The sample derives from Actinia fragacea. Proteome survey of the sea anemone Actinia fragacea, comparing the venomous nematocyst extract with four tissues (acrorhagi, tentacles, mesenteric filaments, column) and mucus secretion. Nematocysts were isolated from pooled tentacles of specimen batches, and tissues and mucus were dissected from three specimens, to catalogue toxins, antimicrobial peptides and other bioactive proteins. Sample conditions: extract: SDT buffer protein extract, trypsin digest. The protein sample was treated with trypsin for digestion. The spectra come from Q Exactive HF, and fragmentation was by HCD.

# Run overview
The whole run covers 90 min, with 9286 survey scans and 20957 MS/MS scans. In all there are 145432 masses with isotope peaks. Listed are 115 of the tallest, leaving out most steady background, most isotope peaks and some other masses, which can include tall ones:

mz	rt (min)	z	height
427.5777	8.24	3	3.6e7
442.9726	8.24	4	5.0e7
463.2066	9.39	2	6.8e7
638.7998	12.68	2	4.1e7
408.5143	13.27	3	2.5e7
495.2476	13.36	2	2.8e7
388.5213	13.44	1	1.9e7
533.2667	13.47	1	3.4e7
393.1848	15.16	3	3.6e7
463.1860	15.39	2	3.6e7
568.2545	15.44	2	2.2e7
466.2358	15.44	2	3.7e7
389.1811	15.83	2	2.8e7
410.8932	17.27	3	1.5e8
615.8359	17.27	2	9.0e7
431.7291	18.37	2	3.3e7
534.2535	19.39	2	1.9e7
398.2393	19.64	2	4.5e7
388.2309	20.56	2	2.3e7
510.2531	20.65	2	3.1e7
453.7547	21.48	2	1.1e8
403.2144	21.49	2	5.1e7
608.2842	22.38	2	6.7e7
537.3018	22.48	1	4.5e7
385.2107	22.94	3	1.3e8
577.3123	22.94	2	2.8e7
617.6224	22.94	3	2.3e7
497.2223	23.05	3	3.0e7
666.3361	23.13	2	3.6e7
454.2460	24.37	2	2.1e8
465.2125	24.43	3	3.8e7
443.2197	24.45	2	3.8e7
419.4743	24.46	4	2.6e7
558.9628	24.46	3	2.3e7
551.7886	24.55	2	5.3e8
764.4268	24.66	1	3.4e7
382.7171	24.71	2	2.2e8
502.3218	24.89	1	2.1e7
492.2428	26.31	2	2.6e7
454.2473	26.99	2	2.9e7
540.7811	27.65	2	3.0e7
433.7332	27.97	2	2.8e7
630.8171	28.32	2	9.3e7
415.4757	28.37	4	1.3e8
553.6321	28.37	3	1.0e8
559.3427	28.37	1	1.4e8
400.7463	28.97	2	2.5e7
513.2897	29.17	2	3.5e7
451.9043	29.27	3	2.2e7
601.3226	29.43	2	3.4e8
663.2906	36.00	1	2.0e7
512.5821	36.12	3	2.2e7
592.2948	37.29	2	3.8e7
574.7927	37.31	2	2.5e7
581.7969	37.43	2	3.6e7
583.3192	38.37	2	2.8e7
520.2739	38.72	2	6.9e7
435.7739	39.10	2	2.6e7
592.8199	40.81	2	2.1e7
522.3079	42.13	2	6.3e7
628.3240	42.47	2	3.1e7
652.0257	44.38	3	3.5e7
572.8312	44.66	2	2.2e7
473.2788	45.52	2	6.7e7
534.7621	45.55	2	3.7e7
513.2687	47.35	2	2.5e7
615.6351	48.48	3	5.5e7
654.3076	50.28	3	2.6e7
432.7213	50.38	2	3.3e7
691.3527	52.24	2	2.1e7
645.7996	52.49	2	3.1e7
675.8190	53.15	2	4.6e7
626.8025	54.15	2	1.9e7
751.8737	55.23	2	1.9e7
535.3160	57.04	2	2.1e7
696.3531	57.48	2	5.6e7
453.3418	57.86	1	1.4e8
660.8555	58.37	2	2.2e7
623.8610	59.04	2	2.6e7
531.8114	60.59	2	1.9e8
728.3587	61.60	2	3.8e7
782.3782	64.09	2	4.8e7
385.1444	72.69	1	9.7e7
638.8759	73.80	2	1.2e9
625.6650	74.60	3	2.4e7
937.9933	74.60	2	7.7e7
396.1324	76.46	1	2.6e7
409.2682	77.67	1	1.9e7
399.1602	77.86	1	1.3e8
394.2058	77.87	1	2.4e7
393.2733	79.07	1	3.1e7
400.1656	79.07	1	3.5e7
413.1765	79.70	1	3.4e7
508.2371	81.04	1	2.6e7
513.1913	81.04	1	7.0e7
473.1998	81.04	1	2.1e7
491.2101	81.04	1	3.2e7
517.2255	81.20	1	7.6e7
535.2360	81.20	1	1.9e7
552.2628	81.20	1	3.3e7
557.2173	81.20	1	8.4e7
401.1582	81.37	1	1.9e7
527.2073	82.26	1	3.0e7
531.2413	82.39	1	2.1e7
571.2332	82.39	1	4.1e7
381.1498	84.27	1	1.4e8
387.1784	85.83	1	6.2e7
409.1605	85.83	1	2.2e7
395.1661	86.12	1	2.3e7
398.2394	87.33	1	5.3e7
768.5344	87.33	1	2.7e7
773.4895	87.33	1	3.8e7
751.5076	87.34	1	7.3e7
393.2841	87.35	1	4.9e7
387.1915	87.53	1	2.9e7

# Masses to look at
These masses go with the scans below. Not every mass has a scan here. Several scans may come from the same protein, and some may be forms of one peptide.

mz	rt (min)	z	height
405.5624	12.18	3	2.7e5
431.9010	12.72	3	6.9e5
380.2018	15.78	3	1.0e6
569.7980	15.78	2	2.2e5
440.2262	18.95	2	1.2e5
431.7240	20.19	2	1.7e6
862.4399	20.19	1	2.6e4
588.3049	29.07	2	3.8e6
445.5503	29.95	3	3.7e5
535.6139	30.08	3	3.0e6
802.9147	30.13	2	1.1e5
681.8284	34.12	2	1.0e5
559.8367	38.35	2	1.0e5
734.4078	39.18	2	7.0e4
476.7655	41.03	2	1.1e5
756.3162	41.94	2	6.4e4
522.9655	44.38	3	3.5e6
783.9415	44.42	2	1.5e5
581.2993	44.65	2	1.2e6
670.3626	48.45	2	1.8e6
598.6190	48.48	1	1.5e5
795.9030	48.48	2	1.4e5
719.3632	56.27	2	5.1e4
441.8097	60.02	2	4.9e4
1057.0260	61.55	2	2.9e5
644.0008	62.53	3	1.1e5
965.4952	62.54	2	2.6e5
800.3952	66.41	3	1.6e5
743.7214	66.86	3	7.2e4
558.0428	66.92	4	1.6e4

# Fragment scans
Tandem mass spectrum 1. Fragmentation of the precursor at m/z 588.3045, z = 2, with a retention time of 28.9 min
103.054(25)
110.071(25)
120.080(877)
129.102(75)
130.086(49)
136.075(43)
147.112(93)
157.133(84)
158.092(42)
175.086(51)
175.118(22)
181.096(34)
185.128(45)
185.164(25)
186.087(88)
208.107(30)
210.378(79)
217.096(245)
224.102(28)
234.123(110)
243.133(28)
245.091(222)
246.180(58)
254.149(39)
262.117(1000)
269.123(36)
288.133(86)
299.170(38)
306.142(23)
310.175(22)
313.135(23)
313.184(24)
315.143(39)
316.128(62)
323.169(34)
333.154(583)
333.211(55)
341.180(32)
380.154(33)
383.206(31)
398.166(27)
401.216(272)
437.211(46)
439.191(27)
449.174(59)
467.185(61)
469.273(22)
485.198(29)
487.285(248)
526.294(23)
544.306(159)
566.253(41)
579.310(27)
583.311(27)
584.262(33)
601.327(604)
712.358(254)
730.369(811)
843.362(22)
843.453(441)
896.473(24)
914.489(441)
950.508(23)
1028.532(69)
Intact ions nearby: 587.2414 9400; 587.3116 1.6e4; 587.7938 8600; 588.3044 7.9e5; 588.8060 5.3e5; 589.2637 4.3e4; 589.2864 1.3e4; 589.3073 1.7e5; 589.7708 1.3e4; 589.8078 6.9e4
Ion assignments: 147.112 y1 | 246.180 y2 | 333.211 y3 | 487.285 y5 | 544.306 y6 | 601.327 y7 | 730.369 y8 | 843.453 y9 | 914.489 y10 | 1028.532 y11 | 262.117 b2 | 333.154 b3 | 129.102 y1-H2O | 130.086 y1-NH3 | 469.273 y5-H2O | 526.294 y6-H2O | 583.311 y7-H2O | 712.358 y8-H2O | 896.473 y10-H2O | 245.091 b2-NH3 | 315.143 b3-H2O | 316.128 b3-NH3 | 234.123 a2 | 157.133 internal AI-CO | 158.092 internal NA-CO | 185.128 internal AI | 186.087 internal NA | 243.133 internal IE | 269.123 internal GGPG | 299.170 internal NAI | 341.180 internal PGSV | 120.080 immonium F
Likeliest peptide: FNAIEGGPGSVK (prob. 99%)

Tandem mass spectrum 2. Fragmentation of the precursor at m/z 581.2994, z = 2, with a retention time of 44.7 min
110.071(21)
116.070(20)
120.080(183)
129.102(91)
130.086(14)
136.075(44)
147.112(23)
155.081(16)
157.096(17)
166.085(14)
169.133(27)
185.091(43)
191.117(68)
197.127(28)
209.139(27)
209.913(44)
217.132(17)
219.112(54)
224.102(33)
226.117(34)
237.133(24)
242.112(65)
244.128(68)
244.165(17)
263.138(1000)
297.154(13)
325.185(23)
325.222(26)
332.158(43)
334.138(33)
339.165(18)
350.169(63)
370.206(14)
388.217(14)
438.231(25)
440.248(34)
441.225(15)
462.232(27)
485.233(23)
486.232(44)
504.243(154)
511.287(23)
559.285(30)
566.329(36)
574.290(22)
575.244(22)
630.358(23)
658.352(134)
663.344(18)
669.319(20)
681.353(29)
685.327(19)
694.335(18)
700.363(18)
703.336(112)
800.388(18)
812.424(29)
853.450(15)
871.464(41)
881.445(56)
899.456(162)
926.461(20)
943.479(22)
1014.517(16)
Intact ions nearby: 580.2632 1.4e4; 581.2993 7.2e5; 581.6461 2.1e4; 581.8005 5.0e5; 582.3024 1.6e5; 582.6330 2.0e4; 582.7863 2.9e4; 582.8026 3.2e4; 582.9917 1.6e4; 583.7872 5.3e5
Ion assignments: 166.085 y1 | 263.138 y2 | 350.169 y3 | 504.243 y5 | 700.363 y7 | 943.479 y9 | 1014.517 y10 | 219.112 b2 | 334.138 b3 | 462.232 b4 | 559.285 b5 | 658.352 b6 | 812.424 b8 | 899.456 b9 | 332.158 y3-H2O | 486.232 y5-H2O | 926.461 y9-NH3 | 881.445 b9-H2O | 441.225 b9-H2O++ | 191.117 a2 | 630.358 a6 | 871.464 a9 | 155.081 internal PG | 157.096 internal SP-CO | 169.133 internal PV-CO | 185.091 internal SP | 197.127 internal PV | 224.102 internal PGS-H2O | 242.112 internal PGS | 244.128 internal DK | 325.222 internal KPV | 339.165 internal PGSP | 438.231 internal PVPGS | 440.248 internal DKPV | 120.080 immonium F
Likeliest peptide: FADKPVPGSPF (prob. 99%)

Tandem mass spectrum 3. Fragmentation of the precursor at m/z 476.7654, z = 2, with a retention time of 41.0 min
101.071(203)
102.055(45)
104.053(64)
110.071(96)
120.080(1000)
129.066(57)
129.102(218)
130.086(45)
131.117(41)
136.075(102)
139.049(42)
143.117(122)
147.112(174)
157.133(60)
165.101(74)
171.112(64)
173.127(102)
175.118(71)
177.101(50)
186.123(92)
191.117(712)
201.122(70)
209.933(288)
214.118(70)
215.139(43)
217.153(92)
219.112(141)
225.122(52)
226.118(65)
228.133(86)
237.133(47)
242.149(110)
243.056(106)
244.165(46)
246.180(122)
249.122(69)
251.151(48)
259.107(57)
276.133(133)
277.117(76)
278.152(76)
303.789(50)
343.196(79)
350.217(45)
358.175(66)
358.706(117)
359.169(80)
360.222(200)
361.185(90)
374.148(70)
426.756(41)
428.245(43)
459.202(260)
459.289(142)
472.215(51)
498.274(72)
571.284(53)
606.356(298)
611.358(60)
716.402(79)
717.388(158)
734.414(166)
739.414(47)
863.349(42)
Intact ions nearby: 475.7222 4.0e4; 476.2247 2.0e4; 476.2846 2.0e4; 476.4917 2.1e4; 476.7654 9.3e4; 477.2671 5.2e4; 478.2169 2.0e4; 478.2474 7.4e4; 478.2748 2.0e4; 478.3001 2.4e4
Ion assignments: 147.112 y1 | 246.180 y2 | 360.222 y3 | 459.289 y4 | 606.356 y5 | 734.414 y6 | 219.112 b2 | 129.102 y1-H2O | 130.086 y1-NH3 | 343.196 y3-NH3 | 717.388 y6-NH3 | 191.117 a2 | 186.123 internal VN-CO | 214.118 internal VN | 276.133 internal FQ | 361.185 internal FVN | 101.071 immonium Q | 120.080 immonium F
Likeliest peptide: AFQFVNVK (prob. 99%)

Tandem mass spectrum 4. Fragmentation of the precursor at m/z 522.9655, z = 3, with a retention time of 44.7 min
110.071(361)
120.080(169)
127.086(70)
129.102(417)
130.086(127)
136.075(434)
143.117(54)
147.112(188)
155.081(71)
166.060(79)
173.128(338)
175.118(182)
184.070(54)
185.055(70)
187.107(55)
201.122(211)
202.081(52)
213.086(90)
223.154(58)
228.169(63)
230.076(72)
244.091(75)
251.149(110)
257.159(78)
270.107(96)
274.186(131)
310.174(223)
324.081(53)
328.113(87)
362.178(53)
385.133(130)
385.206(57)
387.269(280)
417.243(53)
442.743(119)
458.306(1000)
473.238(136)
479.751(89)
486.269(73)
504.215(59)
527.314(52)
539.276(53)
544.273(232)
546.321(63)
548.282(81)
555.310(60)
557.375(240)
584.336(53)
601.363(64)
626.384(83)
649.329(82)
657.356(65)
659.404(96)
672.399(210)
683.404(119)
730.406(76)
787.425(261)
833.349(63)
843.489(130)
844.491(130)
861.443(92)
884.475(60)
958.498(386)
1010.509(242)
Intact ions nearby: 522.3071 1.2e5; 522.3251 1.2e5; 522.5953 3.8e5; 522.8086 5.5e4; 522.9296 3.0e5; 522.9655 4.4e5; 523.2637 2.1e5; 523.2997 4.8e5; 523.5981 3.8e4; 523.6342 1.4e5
Ion assignments: 175.118 y1 | 274.186 y2 | 387.269 y3 | 458.306 y4 | 557.375 y5 | 672.399 y6 | 787.425 y7 | 884.475 y8 | 442.743 y8++ | 228.169 b2 | 626.384 b6 | 683.404 b7 | 1010.509 b10 | 257.159 y2-NH3 | 270.107 internal GPD | 328.113 internal PDD | 385.133 internal GPDD
Likeliest peptide: VKVEGLGPDDVAIVR (prob. 99%)

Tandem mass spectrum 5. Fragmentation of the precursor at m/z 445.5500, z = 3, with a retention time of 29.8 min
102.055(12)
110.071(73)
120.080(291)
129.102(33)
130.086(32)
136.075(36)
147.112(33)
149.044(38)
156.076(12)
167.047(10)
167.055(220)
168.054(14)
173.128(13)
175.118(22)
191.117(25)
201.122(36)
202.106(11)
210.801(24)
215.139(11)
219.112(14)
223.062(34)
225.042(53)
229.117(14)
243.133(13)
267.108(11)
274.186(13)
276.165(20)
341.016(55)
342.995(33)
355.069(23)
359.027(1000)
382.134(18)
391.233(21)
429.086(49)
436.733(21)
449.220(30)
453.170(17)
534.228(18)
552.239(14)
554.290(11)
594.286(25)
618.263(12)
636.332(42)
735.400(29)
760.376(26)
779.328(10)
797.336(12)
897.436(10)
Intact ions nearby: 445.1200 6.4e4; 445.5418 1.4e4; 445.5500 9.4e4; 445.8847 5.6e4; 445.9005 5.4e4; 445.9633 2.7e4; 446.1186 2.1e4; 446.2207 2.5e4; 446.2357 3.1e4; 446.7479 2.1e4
Ion assignments: 147.112 y1 | 391.233 y3 | 636.332 y6 | 735.400 y7 | 436.733 y8++ | 594.286 y11++ | 219.112 b2 | 129.102 y1-H2O | 130.086 y1-NH3 | 191.117 a2 | 382.134 internal DEH | 453.170 internal ADEH | 102.055 immonium E | 110.071 immonium H | 120.080 immonium F
Likeliest peptide: FADEHVTGSPFK (prob. 99%)

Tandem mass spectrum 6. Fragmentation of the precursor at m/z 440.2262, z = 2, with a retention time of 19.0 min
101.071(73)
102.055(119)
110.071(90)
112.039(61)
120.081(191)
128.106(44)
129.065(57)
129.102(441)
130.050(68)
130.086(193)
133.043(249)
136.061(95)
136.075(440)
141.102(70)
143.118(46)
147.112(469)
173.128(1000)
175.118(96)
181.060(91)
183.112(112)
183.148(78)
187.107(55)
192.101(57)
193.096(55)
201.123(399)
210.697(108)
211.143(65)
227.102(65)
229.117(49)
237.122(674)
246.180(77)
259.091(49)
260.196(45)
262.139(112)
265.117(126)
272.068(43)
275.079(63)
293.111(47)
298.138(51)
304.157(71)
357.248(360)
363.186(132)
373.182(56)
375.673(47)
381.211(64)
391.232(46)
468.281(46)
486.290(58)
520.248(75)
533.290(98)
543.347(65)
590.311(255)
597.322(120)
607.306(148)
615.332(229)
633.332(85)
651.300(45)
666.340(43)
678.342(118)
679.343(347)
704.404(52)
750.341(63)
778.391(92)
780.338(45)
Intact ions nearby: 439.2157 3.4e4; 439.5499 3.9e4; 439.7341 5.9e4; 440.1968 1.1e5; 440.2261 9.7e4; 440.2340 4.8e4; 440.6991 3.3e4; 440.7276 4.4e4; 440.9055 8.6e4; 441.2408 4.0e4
Ion assignments: 147.112 y1 | 260.196 y2 | 357.248 y3 | 486.290 y4 | 615.332 y5 | 778.391 y6 | 265.117 b2 | 129.102 y1-H2O | 130.086 y1-NH3 | 468.281 y4-H2O | 597.322 y5-H2O | 237.122 a2 | 102.055 immonium E | 136.075 immonium Y
Likeliest peptide: TYEEPLK (prob. 99%)

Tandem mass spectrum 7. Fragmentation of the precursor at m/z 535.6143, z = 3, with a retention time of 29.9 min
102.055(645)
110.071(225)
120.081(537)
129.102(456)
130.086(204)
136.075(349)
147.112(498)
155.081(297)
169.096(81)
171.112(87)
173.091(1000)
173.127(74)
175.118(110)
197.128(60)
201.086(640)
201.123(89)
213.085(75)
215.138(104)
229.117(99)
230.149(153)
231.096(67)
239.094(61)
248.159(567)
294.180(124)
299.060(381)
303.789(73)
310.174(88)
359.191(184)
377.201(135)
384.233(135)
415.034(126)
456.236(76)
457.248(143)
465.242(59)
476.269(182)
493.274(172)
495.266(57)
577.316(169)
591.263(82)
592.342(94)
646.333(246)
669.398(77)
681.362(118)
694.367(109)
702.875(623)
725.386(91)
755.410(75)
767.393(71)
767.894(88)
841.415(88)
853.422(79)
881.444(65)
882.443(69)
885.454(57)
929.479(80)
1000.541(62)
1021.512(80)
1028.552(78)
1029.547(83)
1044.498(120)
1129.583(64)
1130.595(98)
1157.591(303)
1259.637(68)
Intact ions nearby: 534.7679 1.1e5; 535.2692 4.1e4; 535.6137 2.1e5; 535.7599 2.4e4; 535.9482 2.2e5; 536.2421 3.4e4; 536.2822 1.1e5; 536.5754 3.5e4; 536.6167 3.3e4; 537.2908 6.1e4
Ion assignments: 147.112 y1 | 248.159 y2 | 377.201 y3 | 476.269 y4 | 577.316 y5 | 853.422 y7 | 1021.512 y9 | 646.333 y11++ | 702.875 y12++ | 767.393 y13++ | 201.086 b2 | 681.362 b6 | 881.444 b8 | 129.102 y1-H2O | 130.086 y1-NH3 | 230.149 y2-H2O | 359.191 y3-H2O | 694.367 y12-NH3++ | 173.091 a2 | 169.096 internal PA | 173.127 internal TV-CO | 201.123 internal TV | 213.085 internal ET-H2O | 229.117 internal VE | 231.096 internal ET | 384.233 internal INR | 102.055 immonium E | 120.081 immonium F | 767.894 y13++ M+1 | 882.443 b8 M+1
Likeliest peptide: AEINRPAEFTVETK (prob. 99%)

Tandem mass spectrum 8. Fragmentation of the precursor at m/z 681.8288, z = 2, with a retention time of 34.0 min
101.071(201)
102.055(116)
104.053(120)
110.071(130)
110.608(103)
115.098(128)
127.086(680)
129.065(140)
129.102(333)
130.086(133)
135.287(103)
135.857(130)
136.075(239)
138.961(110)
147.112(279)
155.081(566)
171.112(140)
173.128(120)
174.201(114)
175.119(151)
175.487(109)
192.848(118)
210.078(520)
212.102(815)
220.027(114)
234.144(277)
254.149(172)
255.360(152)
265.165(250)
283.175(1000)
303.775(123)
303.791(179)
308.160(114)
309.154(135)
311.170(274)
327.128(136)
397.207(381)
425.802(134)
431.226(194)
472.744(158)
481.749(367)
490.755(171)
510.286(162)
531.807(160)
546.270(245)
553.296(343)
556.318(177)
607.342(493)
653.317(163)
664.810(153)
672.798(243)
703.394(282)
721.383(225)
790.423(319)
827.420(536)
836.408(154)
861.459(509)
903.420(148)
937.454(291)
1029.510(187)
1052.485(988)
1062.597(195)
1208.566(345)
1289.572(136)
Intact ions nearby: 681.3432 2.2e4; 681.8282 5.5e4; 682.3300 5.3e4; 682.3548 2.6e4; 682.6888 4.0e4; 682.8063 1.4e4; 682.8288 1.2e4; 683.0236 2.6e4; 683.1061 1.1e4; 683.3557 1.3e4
Ion assignments: 147.112 y1 | 234.144 y2 | 397.207 y3 | 510.286 y4 | 607.342 y5 | 721.383 y6 | 836.408 y7 | 937.454 y8 | 1052.485 y9 | 1208.566 y11 | 653.317 y12++ | 155.081 b2 | 212.102 b3 | 311.170 b4 | 129.102 y1-H2O | 130.086 y1-NH3 | 127.086 a2 | 283.175 a4 | 254.149 internal PGV | 327.128 internal DNP | 136.075 immonium Y
Likeliest peptide: GPGVDTDNPLYSK (prob. 99%)

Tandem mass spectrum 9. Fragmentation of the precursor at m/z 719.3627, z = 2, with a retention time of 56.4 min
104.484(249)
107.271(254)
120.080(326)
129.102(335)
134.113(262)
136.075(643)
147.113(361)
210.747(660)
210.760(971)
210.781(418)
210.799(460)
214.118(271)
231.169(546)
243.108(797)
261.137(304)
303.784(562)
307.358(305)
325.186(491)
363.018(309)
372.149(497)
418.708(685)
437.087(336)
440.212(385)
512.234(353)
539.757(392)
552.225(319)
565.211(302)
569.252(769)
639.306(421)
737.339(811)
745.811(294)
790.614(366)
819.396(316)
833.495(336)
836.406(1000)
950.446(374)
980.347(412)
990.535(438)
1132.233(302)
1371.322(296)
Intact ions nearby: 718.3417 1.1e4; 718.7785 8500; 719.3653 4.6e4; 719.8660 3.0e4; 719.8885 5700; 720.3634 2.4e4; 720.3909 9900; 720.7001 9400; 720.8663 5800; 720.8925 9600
Ion assignments: 231.169 y2 | 325.186 b3 | 440.212 b4 | 569.252 b5 | 737.339 b7 | 836.406 b8 | 950.446 b9 | 552.225 b5-NH3 | 819.396 b8-NH3 | 372.149 internal NQE | 639.306 internal PAVNQE
Likeliest peptide: NPIDEPAVNQELV (prob. 99%)

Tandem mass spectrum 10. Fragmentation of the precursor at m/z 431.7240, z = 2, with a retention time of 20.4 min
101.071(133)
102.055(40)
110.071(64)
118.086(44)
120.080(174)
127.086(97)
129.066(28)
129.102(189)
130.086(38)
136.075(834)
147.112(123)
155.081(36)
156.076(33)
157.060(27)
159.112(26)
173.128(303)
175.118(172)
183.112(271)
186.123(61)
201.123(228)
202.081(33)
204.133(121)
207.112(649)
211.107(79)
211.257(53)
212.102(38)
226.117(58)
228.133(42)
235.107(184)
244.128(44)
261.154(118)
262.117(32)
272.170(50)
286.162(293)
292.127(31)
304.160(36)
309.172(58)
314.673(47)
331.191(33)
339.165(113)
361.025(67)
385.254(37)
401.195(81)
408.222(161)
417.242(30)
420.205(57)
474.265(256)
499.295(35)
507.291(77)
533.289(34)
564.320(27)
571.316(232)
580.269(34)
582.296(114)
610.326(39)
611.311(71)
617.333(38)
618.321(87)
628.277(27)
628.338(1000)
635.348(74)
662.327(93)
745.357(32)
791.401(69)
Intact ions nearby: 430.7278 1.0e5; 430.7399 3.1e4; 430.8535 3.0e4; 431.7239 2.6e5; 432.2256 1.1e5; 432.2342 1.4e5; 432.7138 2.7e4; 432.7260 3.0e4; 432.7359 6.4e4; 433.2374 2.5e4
Ion assignments: 175.118 y1 | 304.160 y2 | 417.242 y3 | 474.265 y4 | 571.316 y5 | 286.162 y5++ | 628.338 y6 | 314.673 y6++ | 791.401 y7 | 235.107 b2 | 292.127 b3 | 610.326 y6-H2O | 611.311 y6-NH3 | 207.112 a2 | 127.086 internal GP-CO | 155.081 internal GP | 212.102 internal GPG | 102.055 immonium E | 136.075 immonium Y
Likeliest peptide: AYGPGLER (prob. 99%)

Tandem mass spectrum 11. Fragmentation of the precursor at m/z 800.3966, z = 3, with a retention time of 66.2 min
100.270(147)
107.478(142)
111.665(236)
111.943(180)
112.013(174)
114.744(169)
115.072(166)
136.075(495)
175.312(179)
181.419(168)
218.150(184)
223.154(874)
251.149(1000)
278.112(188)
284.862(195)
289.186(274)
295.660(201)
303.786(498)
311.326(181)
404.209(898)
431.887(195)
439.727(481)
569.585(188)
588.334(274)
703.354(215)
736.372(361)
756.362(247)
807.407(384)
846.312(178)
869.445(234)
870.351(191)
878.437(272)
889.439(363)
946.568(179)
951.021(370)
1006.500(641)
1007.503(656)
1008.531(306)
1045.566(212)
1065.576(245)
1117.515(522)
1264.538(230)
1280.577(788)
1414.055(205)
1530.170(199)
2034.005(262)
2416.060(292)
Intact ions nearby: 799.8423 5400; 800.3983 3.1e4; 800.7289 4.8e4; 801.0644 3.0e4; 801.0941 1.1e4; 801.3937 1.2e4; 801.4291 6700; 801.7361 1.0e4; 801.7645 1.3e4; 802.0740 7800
Ion assignments: 218.150 y2 | 289.186 y3 | 588.334 y6 | 703.354 y7 | 889.439 y8 | 1117.515 y10 | 1280.577 y11 | 251.149 b2 | 736.372 b7 | 807.407 b8 | 404.209 b8++ | 878.437 b9 | 439.727 b9++ | 1006.500 b10 | 223.154 a2 | 278.112 internal YN | 136.075 immonium Y | 1007.503 b10 M+1
Likeliest peptide: HIPGSPFAAQIYNNWDDLAAAK (prob. 99%)

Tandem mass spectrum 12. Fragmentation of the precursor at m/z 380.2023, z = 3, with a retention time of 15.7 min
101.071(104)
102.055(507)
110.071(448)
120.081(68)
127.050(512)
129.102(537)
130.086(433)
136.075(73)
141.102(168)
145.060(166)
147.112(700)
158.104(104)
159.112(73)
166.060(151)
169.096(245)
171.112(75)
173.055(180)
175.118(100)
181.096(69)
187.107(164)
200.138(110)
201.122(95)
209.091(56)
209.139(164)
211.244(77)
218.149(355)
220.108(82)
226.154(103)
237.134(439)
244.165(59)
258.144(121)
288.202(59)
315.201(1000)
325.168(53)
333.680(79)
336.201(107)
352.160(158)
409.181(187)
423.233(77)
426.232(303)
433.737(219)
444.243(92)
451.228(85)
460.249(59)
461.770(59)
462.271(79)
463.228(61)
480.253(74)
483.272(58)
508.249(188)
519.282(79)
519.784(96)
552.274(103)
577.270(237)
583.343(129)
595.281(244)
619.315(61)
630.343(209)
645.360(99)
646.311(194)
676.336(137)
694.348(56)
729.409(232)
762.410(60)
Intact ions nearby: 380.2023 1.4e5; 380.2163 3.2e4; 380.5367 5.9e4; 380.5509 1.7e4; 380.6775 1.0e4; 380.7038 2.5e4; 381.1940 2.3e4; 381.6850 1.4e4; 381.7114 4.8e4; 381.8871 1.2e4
Ion assignments: 147.112 y1 | 218.149 y2 | 315.201 y3 | 158.104 y3++ | 444.243 y4 | 630.343 y6 | 729.409 y7 | 433.737 y8++ | 483.272 y9++ | 173.055 b2 | 409.181 b4 | 508.249 b5 | 595.281 b6 | 694.348 b7 | 129.102 y1-H2O | 130.086 y1-NH3 | 200.138 y2-H2O | 201.122 y2-NH3 | 426.232 y4-H2O | 577.270 b6-H2O | 676.336 b7-H2O | 145.060 a2 | 480.253 a5 | 141.102 internal PA-CO | 159.112 internal VS-CO | 169.096 internal PA | 187.107 internal VS | 209.139 internal VH-CO | 237.134 internal VH | 336.201 internal VHV | 352.160 internal DVH | 423.233 internal VHVS | 451.228 internal DVHV | 102.055 immonium E | 110.071 immonium H
Likeliest peptide: GDVHVSVEPAK with an M+1 precursor (prob. 99%)

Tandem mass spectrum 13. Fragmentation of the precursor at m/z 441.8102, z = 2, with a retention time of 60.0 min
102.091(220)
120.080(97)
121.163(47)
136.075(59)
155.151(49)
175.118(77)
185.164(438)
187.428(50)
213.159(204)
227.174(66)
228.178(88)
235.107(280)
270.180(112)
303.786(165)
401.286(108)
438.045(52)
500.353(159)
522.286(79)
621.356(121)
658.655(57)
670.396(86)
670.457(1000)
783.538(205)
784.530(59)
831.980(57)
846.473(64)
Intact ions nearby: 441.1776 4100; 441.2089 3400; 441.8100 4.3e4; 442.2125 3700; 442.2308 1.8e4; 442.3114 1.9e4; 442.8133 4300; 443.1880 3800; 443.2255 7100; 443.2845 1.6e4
Ion assignments: 175.118 y1 | 401.286 y3 | 500.353 y4 | 670.457 y6 | 783.538 y7 | 213.159 b2 | 270.180 b3 | 185.164 a2 | 227.174 internal LL
Likeliest peptide: VLGLVLLR (prob. 99%)

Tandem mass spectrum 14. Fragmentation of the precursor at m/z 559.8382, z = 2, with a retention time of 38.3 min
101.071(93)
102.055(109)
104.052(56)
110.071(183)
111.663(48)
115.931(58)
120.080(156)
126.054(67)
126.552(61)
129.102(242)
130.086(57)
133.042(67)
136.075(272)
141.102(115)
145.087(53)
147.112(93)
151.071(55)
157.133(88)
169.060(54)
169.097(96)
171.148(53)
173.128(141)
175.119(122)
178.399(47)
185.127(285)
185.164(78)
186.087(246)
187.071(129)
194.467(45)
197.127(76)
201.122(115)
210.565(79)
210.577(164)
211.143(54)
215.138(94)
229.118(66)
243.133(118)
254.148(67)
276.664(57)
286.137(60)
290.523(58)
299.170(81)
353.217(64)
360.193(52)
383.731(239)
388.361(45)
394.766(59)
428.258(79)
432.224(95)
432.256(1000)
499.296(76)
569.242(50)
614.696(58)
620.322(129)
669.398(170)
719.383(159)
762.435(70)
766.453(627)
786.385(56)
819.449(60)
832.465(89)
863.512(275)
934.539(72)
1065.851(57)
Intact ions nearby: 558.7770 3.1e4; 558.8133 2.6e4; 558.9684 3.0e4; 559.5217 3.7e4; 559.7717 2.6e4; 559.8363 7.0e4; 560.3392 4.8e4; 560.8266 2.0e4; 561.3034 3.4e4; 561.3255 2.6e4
Ion assignments: 175.119 y1 | 428.258 y4 | 499.296 y5 | 669.398 y7 | 766.453 y8 | 383.731 y8++ | 863.512 y9 | 432.256 y9++ | 934.539 y10 | 185.127 b2 | 353.217 b4 | 157.133 a2 | 254.148 internal GPV | 299.170 internal GLAG
Likeliest peptide: IAAPPGLAGPVR (prob. 99%)

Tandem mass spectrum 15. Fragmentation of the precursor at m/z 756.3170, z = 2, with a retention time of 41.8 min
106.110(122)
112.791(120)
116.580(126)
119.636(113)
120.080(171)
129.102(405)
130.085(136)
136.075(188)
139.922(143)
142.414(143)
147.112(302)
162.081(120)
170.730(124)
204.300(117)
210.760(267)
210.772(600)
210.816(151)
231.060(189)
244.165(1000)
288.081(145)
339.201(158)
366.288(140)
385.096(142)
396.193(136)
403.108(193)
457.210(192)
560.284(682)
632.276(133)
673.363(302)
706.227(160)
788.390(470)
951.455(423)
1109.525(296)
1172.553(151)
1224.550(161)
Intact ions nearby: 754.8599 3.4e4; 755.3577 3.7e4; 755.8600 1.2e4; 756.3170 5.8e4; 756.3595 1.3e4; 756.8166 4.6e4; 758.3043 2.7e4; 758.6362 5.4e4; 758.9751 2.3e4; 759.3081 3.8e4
Ion assignments: 147.112 y1 | 244.165 y2 | 560.284 y5 | 673.363 y6 | 788.390 y7 | 951.455 y8 | 1109.525 y10 | 1224.550 y11 | 231.060 b2 | 288.081 b3 | 403.108 b4 | 129.102 y1-H2O | 130.085 y1-NH3 | 385.096 b4-H2O | 706.227 b7-H2O | 136.075 immonium Y
Likeliest peptide: DN[+0.9840]GDGTYDIGC[+57.0215]VPK (prob. 98%)

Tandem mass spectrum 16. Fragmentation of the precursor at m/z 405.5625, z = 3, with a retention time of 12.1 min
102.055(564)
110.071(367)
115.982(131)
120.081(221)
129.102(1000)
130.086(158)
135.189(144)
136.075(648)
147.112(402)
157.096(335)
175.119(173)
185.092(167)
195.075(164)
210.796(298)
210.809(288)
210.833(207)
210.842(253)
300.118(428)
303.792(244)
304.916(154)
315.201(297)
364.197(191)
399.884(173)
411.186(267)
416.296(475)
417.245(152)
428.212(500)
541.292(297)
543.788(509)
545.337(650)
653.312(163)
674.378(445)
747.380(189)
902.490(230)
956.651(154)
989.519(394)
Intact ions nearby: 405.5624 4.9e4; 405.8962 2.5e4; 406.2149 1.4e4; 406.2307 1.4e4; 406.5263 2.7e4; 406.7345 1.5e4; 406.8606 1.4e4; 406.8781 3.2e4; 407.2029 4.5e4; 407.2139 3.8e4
Ion assignments: 147.112 y1 | 416.296 y3 | 545.337 y4 | 674.378 y5 | 902.490 y7 | 989.519 y8 | 543.788 y9++ | 157.096 b3++ | 428.212 b4 | 541.292 b5 | 129.102 y1-H2O | 130.086 y1-NH3 | 411.186 b4-NH3 | 653.312 b6-NH3 | 399.884 p-NH3+++ | 185.092 internal PS | 300.118 internal PSD | 102.055 immonium E
Likeliest peptide: KPSDIEEIRK (prob. 99%)

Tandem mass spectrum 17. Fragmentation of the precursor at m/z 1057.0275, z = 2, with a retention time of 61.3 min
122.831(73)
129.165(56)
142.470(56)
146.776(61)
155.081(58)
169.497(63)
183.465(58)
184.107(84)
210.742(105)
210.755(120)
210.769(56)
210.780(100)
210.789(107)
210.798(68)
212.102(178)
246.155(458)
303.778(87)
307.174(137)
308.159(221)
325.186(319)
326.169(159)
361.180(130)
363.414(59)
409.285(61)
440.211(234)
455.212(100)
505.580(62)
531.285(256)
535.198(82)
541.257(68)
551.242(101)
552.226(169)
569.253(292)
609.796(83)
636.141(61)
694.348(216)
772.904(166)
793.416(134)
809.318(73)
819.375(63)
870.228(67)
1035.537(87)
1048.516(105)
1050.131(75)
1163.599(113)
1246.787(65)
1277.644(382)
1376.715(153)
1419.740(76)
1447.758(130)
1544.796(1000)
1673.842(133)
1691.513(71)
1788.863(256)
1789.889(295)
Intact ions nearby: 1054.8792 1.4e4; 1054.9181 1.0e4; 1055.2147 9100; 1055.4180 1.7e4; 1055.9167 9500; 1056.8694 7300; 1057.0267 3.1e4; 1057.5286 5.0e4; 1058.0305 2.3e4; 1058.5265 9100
Against scan 9, the neutral mass is about 675.33 Da heavier. The peaks in common include scan 9's b3, b4 and b5.
Ion assignments: 246.155 y2 | 361.180 y3 | 531.285 y5 | 694.348 y6 | 793.416 y7 | 1035.537 y9 | 1163.599 y10 | 1277.644 y11 | 1376.715 y12 | 1447.758 y13 | 1544.796 y14 | 772.904 y14++ | 1673.842 y15 | 1788.863 y16 | 212.102 b2 | 325.186 b3 | 440.211 b4 | 569.253 b5 | 307.174 b3-H2O | 308.159 b3-NH3 | 551.242 b5-H2O | 552.226 b5-NH3 | 184.107 a2 | 541.257 a5 | 1048.516 p-NH3++ | 326.169 internal PID | 455.212 internal PIDE
Likeliest peptide: NPIDEPAVNQELVYAVDAR (prob. 99%)

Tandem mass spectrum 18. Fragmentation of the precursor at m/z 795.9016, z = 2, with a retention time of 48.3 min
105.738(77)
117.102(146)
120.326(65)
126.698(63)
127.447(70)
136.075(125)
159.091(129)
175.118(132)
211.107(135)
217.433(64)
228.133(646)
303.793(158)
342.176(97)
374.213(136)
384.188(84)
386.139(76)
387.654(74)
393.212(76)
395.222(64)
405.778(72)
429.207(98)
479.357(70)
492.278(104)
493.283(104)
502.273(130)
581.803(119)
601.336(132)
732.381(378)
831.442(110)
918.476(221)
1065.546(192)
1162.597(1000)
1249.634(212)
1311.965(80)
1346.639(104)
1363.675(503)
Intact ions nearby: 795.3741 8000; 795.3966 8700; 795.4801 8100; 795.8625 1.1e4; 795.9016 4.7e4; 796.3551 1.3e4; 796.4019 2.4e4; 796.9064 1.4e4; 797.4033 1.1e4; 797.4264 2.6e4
Ion assignments: 175.118 y1 | 374.213 y3 | 502.273 y4 | 601.336 y5 | 732.381 y6 | 831.442 y7 | 918.476 y8 | 1065.546 y9 | 1162.597 y10 | 581.803 y10++ | 1249.634 y11 | 1363.675 y12 | 228.133 b2 | 342.176 b3 | 429.207 b4 | 1346.639 y12-NH3 | 211.107 b2-NH3
Likeliest peptide: VQNSPFSVMVQAQR (prob. 99%)

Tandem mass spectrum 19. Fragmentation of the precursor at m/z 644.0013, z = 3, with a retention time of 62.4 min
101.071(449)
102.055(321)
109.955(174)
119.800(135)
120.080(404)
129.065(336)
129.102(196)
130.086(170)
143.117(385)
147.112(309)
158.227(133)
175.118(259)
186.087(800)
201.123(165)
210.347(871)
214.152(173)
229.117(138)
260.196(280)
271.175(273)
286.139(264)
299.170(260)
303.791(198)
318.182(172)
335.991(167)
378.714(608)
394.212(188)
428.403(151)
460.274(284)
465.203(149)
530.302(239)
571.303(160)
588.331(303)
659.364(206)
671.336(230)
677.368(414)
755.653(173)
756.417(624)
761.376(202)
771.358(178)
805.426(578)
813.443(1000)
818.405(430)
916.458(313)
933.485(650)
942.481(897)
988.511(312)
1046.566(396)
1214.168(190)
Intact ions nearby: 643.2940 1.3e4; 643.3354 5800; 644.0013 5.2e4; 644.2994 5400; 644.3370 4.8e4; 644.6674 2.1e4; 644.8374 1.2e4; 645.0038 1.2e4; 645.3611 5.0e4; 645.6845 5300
Ion assignments: 147.112 y1 | 260.196 y2 | 460.274 y4 | 588.331 y5 | 659.364 y6 | 756.417 y7 | 378.714 y7++ | 813.443 y8 | 942.481 y9 | 129.065 b2 | 186.087 b3 | 299.170 b4 | 671.336 b8 | 818.405 b9 | 988.511 b11 | 129.102 y1-H2O | 130.086 y1-NH3 | 571.303 y5-NH3 | 101.071 a2 | 271.175 a4 | 201.123 internal SL | 229.117 internal ID | 286.139 internal GID | 318.182 internal LGF | 102.055 immonium E | 120.080 immonium F
Likeliest peptide: GAGIDSLGFAVEGPAQAEIK (prob. 99%)

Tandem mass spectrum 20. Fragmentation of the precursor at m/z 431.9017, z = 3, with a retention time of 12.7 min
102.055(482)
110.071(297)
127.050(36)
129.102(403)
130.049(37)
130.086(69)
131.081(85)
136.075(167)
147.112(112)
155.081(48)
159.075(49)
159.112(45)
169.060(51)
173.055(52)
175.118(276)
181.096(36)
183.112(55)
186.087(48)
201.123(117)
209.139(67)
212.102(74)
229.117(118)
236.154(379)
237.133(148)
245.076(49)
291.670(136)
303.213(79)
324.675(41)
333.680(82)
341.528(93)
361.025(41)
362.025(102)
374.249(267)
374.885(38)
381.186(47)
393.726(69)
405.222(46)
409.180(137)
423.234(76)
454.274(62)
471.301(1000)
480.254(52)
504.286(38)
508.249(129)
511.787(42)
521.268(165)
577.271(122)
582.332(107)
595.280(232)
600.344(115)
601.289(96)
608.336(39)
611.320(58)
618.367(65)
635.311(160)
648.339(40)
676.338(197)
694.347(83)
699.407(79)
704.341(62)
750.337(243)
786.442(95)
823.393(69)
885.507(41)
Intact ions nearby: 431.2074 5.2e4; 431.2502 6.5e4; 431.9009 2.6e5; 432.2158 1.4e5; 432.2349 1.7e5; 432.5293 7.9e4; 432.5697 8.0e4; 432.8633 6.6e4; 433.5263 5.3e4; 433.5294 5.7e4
Ion assignments: 175.118 y1 | 303.213 y2 | 374.249 y3 | 471.301 y4 | 236.154 y4++ | 600.344 y5 | 699.407 y6 | 786.442 y7 | 393.726 y7++ | 885.507 y8 | 511.787 y9++ | 341.528 y9+++ | 173.055 b2 | 409.180 b4 | 508.249 b5 | 595.280 b6 | 694.347 b7 | 823.393 b8 | 454.274 y4-NH3 | 582.332 y5-H2O | 291.670 y5-H2O++ | 577.271 b6-H2O | 676.338 b7-H2O | 381.186 a4 | 480.254 a5 | 201.123 internal VE-CO | 209.139 internal VH-CO | 229.117 internal VE | 237.133 internal VH | 423.234 internal VHVS | 102.055 immonium E | 110.071 immonium H
Likeliest peptide: GDVHVSVEPAKR (prob. 99%)

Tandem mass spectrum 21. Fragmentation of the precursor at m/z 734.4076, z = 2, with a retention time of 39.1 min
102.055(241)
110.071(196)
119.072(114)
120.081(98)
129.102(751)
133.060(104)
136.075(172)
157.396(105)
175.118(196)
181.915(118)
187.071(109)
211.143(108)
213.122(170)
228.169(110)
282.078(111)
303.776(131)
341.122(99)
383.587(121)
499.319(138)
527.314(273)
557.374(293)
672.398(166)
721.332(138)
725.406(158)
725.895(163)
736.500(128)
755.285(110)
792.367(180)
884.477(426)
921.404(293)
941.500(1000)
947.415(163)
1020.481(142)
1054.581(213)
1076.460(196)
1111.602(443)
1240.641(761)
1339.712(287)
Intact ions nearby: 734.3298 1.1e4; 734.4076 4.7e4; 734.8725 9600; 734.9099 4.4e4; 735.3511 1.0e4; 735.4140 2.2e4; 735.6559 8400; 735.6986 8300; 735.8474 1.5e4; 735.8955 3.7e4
Against scan 4, the neutral mass is about 99.07 Da lighter. Shared peaks include that scan's y1, y5, y6 and y8. Shifted by that mass: that scan's b6 to 527.314 (b5 here).
Ion assignments: 175.118 y1 | 557.374 y5 | 672.398 y6 | 884.477 y8 | 941.500 y9 | 1054.581 y10 | 1111.602 y11 | 1240.641 y12 | 1339.712 y13 | 228.169 b2 | 527.314 b5 | 211.143 b2-NH3 | 499.319 a5 | 725.406 p-H2O++ | 725.895 p-NH3++ | 187.071 internal EG | 102.055 immonium E
Likeliest peptide: KVEGLGPDDVAIVR (prob. 99%)

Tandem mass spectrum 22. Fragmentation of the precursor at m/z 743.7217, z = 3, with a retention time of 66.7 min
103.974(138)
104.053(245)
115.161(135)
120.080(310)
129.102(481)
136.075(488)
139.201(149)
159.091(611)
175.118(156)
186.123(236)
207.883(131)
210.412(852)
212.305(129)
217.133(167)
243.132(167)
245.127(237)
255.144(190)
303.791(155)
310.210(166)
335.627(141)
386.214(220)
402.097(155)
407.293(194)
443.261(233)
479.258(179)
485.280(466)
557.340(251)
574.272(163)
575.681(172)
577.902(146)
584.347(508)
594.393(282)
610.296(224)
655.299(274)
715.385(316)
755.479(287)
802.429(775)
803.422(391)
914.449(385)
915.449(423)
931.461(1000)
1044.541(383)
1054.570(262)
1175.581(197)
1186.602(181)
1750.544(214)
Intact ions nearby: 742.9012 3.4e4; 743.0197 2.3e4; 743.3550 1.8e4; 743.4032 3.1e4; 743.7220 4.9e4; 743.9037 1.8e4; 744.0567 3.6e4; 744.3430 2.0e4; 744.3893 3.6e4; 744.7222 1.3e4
Ion assignments: 175.118 y1 | 386.214 y3 | 485.280 y4 | 584.347 y5 | 715.385 y6 | 802.429 y7 | 931.461 y8 | 1044.541 y9 | 1175.581 y10 | 594.393 b6 | 1054.570 b10 | 255.144 y2-NH3 | 915.449 y16-H2O++ | 129.102 a2 | 186.123 internal GK | 243.132 internal LE | 310.210 internal PVI | 104.053 immonium M
Likeliest peptide: VGKPVIC[+57.0215]ATQMLESMVVNPR (prob. 99%)

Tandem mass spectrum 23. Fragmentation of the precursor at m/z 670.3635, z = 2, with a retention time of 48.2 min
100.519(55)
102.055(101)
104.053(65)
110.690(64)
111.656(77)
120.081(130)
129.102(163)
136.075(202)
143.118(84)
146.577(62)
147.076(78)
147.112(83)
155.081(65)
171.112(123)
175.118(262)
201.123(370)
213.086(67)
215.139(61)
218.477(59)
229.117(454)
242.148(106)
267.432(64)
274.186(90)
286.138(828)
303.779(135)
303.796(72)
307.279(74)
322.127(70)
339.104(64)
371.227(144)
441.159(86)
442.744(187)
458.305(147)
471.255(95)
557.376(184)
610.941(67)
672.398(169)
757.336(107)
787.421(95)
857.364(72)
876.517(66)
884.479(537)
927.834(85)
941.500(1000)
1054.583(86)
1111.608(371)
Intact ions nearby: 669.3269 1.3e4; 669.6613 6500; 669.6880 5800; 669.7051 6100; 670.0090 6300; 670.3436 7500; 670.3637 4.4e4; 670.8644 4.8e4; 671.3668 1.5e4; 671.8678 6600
Against scan 21, the neutral mass is about 128.09 Da lighter. The peaks in common include scan 21's y1, y5, y6, y8, y9, y10 and y11.
Ion assignments: 175.118 y1 | 274.186 y2 | 458.305 y4 | 557.376 y5 | 672.398 y6 | 787.421 y7 | 884.479 y8 | 442.744 y8++ | 941.500 y9 | 471.255 y9++ | 1054.583 y10 | 1111.608 y11 | 229.117 b2 | 286.138 b3 | 201.123 a2 | 143.118 internal GL-CO | 155.081 internal GP | 171.112 internal GL | 213.086 internal PD | 102.055 immonium E
Likeliest peptide: VEGLGPDDVAIVR (prob. 99%)

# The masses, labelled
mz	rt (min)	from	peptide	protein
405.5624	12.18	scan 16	KPSDIEEIRK	Pyruvate kinase (A0A6P8I9C5)
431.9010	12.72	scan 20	GDVHVSVEPAKR	Filamin-A-like (A0A6P8IWE9)
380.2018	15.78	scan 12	GDVHVSVEPAK with an M+1 precursor	Filamin-A-like (A0A6P8IWE9)
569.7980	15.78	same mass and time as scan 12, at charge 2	GDVHVSVEPAK with an M+1 precursor	Filamin-A-like (A0A6P8IWE9)
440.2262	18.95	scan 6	TYEEPLK	Filamin-A-like (A0A6P8IWE9)
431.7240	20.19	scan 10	AYGPGLER	Filamin-A-like (A0A6P8IWE9)
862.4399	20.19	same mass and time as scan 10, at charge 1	AYGPGLER	Filamin-A-like (A0A6P8IWE9)
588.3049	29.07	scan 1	FNAIEGGPGSVK	Filamin-A-like (A0A6P8IWE9)
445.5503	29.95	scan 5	FADEHVTGSPFK	Filamin-A-like (A0A6P8IWE9)
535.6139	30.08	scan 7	AEINRPAEFTVETK	Filamin-A-like (A0A6P8IWE9)
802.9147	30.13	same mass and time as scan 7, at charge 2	AEINRPAEFTVETK	Filamin-A-like (A0A6P8IWE9)
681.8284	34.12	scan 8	GPGVDTDNPLYSK	Filamin-A-like (A0A6P8IWE9)
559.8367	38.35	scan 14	IAAPPGLAGPVR	Small nuclear ribonucleoprotein-associated protein (A0A6P8I669)
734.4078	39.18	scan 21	KVEGLGPDDVAIVR	Filamin-A-like (A0A6P8IWE9)
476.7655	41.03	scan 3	AFQFVNVK	Uncharacterized protein LOC116295652 (A0A6P8I3K2)
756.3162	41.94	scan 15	DN[+0.9840]GDGTYDIGC[+57.0215]VPK	Filamin-A-like (A0A6P8IWE9)
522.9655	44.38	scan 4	VKVEGLGPDDVAIVR	Filamin-A-like (A0A6P8IWE9)
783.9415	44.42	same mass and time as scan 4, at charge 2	VKVEGLGPDDVAIVR	Filamin-A-like (A0A6P8IWE9)
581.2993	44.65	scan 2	FADKPVPGSPF	Filamin-A-like (A0A6P8IWE9)
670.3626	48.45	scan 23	VEGLGPDDVAIVR	Filamin-A-like (A0A6P8IWE9)
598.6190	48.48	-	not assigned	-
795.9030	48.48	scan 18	VQNSPFSVMVQAQR	Filamin-A-like (A0A6P8IWE9)
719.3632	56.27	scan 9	NPIDEPAVNQELV	Filamin-A-like (A0A6P8IWE9)
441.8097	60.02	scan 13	VLGLVLLR	Small nuclear ribonucleoprotein-associated protein (A0A6P8I669)
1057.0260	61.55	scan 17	NPIDEPAVNQELVYAVDAR	Filamin-A-like (A0A6P8IWE9)
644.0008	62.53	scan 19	GAGIDSLGFAVEGPAQAEIK	Filamin-A-like (A0A6P8IWE9)
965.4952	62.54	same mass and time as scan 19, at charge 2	GAGIDSLGFAVEGPAQAEIK	Filamin-A-like (A0A6P8IWE9)
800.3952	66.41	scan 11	HIPGSPFAAQIYNNWDDLAAAK	Filamin-A-like (A0A6P8IWE9)
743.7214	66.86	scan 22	VGKPVIC[+57.0215]ATQMLESMVVNPR	Pyruvate kinase (A0A6P8I9C5)
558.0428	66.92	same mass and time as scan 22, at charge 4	VGKPVIC[+57.0215]ATQMLESMVVNPR	Pyruvate kinase (A0A6P8I9C5)

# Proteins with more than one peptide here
- Scans 1, 2, 4, 5, 6, 7, 8, 9, 10, 11, 12, 15, 17, 18, 19, 20, 21 and 23: 18 peptides of Filamin-A-like (LOC116305872, A0A6P8IWE9, Actinia tenebrosa). These scans cover residues 587-606, 971-982, 1138-1159, 1233-1245, 1424-1438, 1497-1507, 1526-1544, 1573-1586, 1609-1620, 1693-1714, 1786-1799, 2280-2286 and 2408-2419 of its 2923 residues.
- Scans 13 and 14: 2 peptides of Small nuclear ribonucleoprotein-associated protein (LOC116299554, A0A6P8I669, Actinia tenebrosa). These scans cover residues 67-74 and 122-133 of its 245 residues.
- Scans 16 and 22: 2 peptides of Pyruvate kinase (LOC116300021, A0A6P8I9C5, Actinia tenebrosa). These scans cover residues 245-254 and 318-337 of its 553 residues.